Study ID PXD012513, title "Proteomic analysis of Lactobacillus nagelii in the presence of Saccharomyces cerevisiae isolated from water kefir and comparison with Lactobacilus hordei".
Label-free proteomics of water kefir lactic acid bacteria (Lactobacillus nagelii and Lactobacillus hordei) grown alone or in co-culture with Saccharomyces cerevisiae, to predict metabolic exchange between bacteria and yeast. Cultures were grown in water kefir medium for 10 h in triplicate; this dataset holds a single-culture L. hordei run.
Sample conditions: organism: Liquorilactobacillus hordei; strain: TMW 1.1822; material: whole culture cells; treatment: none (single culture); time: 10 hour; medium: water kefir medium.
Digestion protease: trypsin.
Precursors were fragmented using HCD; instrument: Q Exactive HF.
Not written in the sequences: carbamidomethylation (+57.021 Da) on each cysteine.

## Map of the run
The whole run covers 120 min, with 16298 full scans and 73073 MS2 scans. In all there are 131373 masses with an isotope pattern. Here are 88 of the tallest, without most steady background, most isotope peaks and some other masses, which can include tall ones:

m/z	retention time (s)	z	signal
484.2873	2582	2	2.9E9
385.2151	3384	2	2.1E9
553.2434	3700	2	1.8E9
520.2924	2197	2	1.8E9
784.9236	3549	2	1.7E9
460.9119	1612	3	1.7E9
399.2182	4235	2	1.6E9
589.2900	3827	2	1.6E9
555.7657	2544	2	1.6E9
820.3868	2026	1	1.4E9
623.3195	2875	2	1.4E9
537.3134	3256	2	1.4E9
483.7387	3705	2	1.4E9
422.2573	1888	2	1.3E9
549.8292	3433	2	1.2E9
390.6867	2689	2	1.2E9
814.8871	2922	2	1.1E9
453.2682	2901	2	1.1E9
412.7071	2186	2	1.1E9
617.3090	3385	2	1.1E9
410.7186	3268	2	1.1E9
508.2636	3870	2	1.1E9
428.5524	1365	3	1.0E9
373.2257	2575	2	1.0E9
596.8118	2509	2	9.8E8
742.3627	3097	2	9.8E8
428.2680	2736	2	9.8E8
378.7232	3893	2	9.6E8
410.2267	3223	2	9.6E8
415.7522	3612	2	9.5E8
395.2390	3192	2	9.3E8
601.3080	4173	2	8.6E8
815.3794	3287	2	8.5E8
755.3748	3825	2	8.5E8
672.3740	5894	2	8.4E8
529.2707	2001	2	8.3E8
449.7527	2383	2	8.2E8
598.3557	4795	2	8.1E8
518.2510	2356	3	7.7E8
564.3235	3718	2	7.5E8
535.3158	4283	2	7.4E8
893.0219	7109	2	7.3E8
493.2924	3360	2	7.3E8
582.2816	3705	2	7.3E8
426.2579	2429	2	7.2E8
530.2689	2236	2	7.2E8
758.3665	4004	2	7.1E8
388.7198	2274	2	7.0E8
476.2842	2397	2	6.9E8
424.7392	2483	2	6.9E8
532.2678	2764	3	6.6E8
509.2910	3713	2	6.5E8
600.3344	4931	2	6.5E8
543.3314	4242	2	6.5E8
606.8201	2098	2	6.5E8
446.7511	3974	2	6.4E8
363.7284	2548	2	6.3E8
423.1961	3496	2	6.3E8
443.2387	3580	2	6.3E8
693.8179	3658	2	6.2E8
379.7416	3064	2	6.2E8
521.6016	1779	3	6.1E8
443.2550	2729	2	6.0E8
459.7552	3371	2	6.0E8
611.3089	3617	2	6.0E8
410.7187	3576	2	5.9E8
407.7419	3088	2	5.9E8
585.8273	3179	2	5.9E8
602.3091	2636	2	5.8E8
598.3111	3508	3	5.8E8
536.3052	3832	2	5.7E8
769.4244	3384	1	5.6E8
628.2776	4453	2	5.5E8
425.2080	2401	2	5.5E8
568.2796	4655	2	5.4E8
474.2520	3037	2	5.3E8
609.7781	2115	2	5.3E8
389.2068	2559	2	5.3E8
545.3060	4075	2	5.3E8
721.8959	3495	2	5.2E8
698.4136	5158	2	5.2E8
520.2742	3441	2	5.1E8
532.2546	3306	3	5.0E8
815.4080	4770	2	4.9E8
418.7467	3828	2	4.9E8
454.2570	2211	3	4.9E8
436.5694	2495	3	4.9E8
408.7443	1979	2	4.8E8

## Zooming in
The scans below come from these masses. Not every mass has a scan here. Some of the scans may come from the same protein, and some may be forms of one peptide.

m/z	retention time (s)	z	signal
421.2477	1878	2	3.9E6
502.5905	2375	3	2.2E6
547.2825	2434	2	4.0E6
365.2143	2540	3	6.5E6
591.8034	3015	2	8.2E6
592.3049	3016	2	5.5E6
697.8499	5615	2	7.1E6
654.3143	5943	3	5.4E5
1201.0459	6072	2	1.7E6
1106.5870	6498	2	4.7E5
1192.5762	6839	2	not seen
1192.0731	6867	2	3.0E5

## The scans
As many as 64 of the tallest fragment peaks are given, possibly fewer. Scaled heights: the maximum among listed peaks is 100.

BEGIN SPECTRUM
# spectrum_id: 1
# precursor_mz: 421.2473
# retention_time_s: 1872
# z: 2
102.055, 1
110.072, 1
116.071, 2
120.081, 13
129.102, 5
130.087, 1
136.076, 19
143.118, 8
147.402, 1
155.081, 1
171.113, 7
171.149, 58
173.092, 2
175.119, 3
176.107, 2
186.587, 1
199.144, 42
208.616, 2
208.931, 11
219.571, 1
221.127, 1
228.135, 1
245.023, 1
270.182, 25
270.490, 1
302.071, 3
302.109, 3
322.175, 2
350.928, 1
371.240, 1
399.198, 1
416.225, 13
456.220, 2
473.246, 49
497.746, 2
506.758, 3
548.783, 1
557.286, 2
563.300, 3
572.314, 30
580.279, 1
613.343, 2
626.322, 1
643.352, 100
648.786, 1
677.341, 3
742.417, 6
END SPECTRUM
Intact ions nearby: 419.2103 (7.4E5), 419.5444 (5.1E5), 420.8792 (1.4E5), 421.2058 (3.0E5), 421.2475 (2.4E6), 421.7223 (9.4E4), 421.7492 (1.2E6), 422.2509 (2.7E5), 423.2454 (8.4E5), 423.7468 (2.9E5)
Possible peptides:
1. VVNEPKR 0.70
2. another sequence or form 0.30
Peaks accounted for:
643.352,y5
171.149,a2
199.144,b2
742.417,y6
175.119,y1
102.055,immonium E
626.322,y5-NH3

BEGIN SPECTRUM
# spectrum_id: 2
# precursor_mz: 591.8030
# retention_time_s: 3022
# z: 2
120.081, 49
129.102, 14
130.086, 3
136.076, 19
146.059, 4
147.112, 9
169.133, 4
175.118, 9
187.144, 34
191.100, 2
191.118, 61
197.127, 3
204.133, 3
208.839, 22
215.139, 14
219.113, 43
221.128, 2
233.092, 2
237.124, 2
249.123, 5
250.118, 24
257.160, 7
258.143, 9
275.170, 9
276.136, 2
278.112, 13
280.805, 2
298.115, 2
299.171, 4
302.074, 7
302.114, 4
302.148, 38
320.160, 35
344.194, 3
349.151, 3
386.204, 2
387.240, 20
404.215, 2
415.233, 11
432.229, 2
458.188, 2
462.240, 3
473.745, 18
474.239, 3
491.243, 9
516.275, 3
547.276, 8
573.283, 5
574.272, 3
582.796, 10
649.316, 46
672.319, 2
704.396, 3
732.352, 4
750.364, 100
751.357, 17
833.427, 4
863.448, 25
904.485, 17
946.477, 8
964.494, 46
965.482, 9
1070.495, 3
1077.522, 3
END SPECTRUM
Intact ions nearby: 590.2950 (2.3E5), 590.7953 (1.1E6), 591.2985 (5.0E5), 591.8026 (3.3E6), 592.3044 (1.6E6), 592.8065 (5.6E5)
Possible peptides:
1. AFTITGTSEQK 0.99
Peaks accounted for:
750.364,y7
191.118,a2
120.081,immonium F
964.494,y9
649.316,y6
219.113,b2
302.148,b3-H2O
320.160,b3
187.144,int TI-CO
863.448,y8
473.745,y9-H2O^2
129.102,y1-H2O
215.139,int TI
415.233,b4-H2O
582.796,precursor-H2O^2
147.112,y1
491.243,y4
275.170,y2
258.143,y2-NH3
547.276,y10-H2O^2
946.477,y9-H2O
257.160,y2-H2O
249.123,int FT
732.352,y7-H2O
130.086,y1-NH3
474.239,y9-NH3^2
197.127,int TI-H2O
386.204,y3-H2O
404.215,y3
221.128,int FT-CO
432.229,y8^2

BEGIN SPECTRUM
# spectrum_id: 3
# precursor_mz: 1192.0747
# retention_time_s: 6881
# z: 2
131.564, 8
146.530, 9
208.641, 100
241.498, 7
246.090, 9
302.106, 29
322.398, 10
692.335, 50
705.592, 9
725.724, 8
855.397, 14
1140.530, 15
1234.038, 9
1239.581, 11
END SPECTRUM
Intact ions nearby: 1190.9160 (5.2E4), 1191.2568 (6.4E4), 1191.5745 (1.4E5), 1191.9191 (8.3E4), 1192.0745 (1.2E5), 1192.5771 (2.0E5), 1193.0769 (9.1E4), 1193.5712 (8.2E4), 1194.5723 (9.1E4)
Possible peptides:
1. MNIQGPFEQVVADVYPEYQR 0.90
Peaks accounted for:
692.335,y5
1140.530,y9
855.397,y6
246.090,b2

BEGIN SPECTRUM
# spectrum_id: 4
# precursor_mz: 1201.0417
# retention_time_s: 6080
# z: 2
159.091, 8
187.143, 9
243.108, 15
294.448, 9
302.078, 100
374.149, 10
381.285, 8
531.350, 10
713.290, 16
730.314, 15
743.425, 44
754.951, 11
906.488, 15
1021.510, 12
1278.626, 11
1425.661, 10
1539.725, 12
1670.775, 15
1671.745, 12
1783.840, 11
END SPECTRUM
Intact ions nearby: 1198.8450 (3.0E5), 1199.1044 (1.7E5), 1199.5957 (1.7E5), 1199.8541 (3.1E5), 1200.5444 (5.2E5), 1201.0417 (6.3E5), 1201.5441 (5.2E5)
Possible peptides:
1. GANMENIMNFEQDYPDATLVK at M+1 0.95
Peaks accounted for:
743.425,y7
713.290,b7-NH3
243.108,b3
906.488,y8
730.314,b7
1670.775,y14
1021.510,y9
1539.725,y13
1783.840,y15
1278.626,y11
531.350,y5
374.149,b4
1425.661,y12

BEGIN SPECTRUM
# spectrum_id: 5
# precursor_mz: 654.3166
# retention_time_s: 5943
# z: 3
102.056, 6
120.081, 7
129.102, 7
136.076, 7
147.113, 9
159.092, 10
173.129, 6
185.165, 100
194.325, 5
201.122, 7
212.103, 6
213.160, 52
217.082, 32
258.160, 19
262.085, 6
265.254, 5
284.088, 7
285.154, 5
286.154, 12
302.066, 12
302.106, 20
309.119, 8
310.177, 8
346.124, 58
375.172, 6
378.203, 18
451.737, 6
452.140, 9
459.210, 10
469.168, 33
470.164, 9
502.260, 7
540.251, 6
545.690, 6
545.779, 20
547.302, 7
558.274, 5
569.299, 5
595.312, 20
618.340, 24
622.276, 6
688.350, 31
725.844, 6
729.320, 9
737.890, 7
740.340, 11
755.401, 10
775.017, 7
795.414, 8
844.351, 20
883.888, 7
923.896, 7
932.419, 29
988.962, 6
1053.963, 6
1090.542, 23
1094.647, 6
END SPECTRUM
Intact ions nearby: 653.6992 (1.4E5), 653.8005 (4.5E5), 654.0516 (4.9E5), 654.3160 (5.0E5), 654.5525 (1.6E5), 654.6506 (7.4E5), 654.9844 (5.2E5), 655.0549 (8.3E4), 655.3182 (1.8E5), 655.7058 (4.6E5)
Possible peptides:
1. EGANDVWVSTFHALCVR 0.99
Peaks accounted for:
469.168,b5-H2O
688.350,y11^2
618.340,y5
1090.542,y9
595.312,y10^2
545.779,y9^2
378.203,y6^2
159.092,immonium W
755.401,y6
502.260,y8^2
120.081,immonium F
737.890,y12^2
547.302,y4
451.737,y7^2
102.056,a1

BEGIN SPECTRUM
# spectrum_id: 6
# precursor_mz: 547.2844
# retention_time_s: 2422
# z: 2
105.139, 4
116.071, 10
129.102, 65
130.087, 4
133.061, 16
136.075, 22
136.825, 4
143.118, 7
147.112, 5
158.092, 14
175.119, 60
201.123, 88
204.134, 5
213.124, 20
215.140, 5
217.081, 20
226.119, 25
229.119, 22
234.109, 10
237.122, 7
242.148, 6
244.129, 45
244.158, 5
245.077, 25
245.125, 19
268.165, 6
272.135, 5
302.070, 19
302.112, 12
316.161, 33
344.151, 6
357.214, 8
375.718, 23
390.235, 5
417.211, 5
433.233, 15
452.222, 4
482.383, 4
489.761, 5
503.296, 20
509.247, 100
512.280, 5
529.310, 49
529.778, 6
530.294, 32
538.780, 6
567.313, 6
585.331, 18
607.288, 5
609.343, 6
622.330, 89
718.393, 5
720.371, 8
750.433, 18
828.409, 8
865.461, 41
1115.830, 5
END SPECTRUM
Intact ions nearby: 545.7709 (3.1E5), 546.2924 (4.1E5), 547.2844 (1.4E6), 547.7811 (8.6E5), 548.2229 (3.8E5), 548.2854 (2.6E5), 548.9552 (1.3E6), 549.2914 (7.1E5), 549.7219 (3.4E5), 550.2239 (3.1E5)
Possible peptides:
1. DIDKIGYNR 0.99
Peaks accounted for:
509.247,y4
622.330,y5
201.123,a2
175.119,y1
244.129,int DK
865.461,y7
375.718,y6^2
229.119,b2
136.075,immonium Y
750.433,y6
585.331,b5
433.233,y7^2
158.092,y1-NH3
357.214,int IDK
538.780,precursor-NH3^2
567.313,b5-H2O
344.151,b3
272.135,y2-NH3
452.222,y3

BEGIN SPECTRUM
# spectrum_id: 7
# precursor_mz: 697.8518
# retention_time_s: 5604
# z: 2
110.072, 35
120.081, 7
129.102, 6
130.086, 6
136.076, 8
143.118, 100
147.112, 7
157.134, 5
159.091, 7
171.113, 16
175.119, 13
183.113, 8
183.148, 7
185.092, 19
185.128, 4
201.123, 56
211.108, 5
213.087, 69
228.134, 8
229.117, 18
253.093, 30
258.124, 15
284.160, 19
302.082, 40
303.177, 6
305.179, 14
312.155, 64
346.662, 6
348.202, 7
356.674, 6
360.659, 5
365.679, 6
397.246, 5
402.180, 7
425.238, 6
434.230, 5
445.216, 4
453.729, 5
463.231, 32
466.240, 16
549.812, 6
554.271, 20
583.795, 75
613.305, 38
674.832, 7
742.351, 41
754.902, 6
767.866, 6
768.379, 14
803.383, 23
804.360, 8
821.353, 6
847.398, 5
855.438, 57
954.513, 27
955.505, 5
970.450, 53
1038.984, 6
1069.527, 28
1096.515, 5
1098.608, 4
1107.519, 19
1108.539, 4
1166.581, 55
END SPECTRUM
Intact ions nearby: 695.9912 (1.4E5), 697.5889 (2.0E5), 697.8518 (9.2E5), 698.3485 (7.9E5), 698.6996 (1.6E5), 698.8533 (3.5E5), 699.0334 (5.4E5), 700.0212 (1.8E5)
Possible peptides:
1. EVPDVLEFYQR 0.99
Peaks accounted for:
583.795,y9^2
312.155,int VPD
855.438,y6
201.123,a2
1166.581,y9
742.351,y5
613.305,y4
1069.527,y8
954.513,y7
229.117,b2
466.240,y3
175.119,y1
136.076,immonium Y
120.081,immonium F
303.177,y2
425.238,int PDVL
211.108,b2-H2O

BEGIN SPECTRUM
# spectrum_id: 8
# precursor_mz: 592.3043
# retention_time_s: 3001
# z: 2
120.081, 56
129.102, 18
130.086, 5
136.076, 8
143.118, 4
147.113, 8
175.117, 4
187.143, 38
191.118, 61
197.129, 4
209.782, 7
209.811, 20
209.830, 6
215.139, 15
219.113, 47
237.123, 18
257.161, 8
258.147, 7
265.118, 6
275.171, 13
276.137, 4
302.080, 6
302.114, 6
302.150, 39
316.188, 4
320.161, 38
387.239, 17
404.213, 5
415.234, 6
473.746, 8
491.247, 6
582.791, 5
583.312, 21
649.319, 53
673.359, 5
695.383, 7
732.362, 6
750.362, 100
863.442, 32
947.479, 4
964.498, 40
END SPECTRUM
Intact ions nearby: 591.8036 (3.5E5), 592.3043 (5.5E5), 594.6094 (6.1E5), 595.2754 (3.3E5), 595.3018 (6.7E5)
Possible peptides:
1. AFTITGTSEQK at M+1 0.99
Peaks accounted for:
750.362,y7
191.118,a2
120.081,immonium F
649.319,y6
219.113,b2
964.498,y9
302.150,b3-H2O
320.161,b3
187.143,int TI-CO
863.442,y8
129.102,y1-H2O
215.139,int TI
275.171,y2
473.746,y9-H2O^2
147.113,y1
257.161,y2-H2O
258.147,y2-NH3
491.247,y4
415.234,b4-H2O
732.362,y7-H2O
404.213,y3
130.086,y1-NH3
197.129,int TI-H2O
947.479,y9-NH3
316.188,int TIT

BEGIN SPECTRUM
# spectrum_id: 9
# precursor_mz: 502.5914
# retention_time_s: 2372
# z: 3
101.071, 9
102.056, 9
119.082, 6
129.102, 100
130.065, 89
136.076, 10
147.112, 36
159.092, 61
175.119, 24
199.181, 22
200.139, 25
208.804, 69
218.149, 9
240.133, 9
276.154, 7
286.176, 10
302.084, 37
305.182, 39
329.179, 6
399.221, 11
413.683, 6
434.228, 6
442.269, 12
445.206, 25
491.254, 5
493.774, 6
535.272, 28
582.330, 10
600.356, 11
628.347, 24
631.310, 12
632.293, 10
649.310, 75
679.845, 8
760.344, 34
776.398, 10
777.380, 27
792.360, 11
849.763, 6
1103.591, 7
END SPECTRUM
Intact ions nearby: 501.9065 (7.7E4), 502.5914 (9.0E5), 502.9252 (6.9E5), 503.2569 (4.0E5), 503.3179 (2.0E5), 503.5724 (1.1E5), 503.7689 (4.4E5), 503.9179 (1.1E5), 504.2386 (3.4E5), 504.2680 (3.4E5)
Possible peptides:
1. AKELWTQNTEGTK 0.99
Peaks accounted for:
129.102,y1-H2O
649.310,y6
159.092,immonium W
305.182,y3
147.112,y1
760.344,y7-NH3
535.272,y5
777.380,y7
445.206,int TQNT
200.139,b2
628.347,b5
631.310,y6-H2O
442.269,b4
632.293,y6-NH3
101.071,immonium Q
102.056,immonium E
434.228,y4
329.179,b3

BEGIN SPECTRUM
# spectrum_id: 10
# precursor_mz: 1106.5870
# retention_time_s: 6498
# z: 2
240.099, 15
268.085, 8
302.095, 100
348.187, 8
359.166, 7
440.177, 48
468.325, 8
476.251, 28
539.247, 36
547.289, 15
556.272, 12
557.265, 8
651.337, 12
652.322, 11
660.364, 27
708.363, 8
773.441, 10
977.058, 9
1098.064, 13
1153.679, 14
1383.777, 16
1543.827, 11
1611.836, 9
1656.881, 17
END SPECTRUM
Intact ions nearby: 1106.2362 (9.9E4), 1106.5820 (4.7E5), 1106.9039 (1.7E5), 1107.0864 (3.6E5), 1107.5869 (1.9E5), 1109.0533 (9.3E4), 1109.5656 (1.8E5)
Possible peptides:
1. QQEAVLCTEGPLLIIAGAGSGK 0.90
Peaks accounted for:
440.177,b4-NH3
539.247,b5-NH3
476.251,y6
660.364,y8
1656.881,y17
1383.777,y15
547.289,y7
240.099,b2-NH3
1153.679,y13
1098.064,precursor-NH3^2
651.337,b6-H2O
556.272,b5
652.322,b6-NH3
1543.827,y16
773.441,y9
348.187,y4

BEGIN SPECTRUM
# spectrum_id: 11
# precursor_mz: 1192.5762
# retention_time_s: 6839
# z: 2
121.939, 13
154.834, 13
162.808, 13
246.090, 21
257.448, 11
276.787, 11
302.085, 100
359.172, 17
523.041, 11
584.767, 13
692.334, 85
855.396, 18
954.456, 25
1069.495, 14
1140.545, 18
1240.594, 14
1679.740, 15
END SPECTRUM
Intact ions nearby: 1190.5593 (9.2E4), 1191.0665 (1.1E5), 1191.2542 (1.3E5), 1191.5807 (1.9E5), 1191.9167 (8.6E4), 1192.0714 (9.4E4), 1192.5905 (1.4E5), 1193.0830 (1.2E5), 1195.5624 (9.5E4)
Possible peptides:
1. MNIQGPFEQVVADVYPEYQR at M+1 0.90
Peaks accounted for:
692.334,y5
954.456,y7
246.090,b2
1140.545,y9
855.396,y6
359.172,b3
1069.495,y8

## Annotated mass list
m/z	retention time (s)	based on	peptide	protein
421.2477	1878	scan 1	VVNEPKR (uncertain)	a variant or close relative of ATP-dependent DNA helicase (A0A3Q8CAJ6), if the peptide is right
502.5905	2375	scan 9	AKELWTQNTEGTK	ATP-dependent DNA helicase (A0A3Q8CAJ6)
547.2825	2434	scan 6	DIDKIGYNR	ATP-dependent DNA helicase (A0A3Q8CAJ6)
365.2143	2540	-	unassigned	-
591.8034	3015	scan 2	AFTITGTSEQK	ATP-dependent DNA helicase (A0A3Q8CAJ6)
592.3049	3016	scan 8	AFTITGTSEQK at M+1	ATP-dependent DNA helicase (A0A3Q8CAJ6)
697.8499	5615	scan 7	EVPDVLEFYQR	ATP-dependent DNA helicase (A0A3Q8CAJ6)
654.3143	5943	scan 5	EGANDVWVSTFHALCVR	ATP-dependent DNA helicase (A0A3Q8CAJ6)
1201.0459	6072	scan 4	GANMENIMNFEQDYPDATLVK at M+1	ATP-dependent DNA helicase (A0A3Q8CAJ6)
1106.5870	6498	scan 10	QQEAVLCTEGPLLIIAGAGSGK	ATP-dependent DNA helicase (A0A3Q8CAJ6)
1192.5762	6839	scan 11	MNIQGPFEQVVADVYPEYQR at M+1	ATP-dependent DNA helicase (A0A3Q8CAJ6)
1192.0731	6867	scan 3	MNIQGPFEQVVADVYPEYQR	ATP-dependent DNA helicase (A0A3Q8CAJ6)

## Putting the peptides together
- Scans 2, 3, 4, 5, 6, 7, 8, 9, 10 and 11: 8 peptides of ATP-dependent DNA helicase (BSQ49_01895, A0A3Q8CAJ6, Liquorilactobacillus hordei). These scans cover residues 14-35, 80-96, 101-120, 161-180, 203-213, 259-279 and 306-318 of its 744 residues. Scan 1 may belong here too.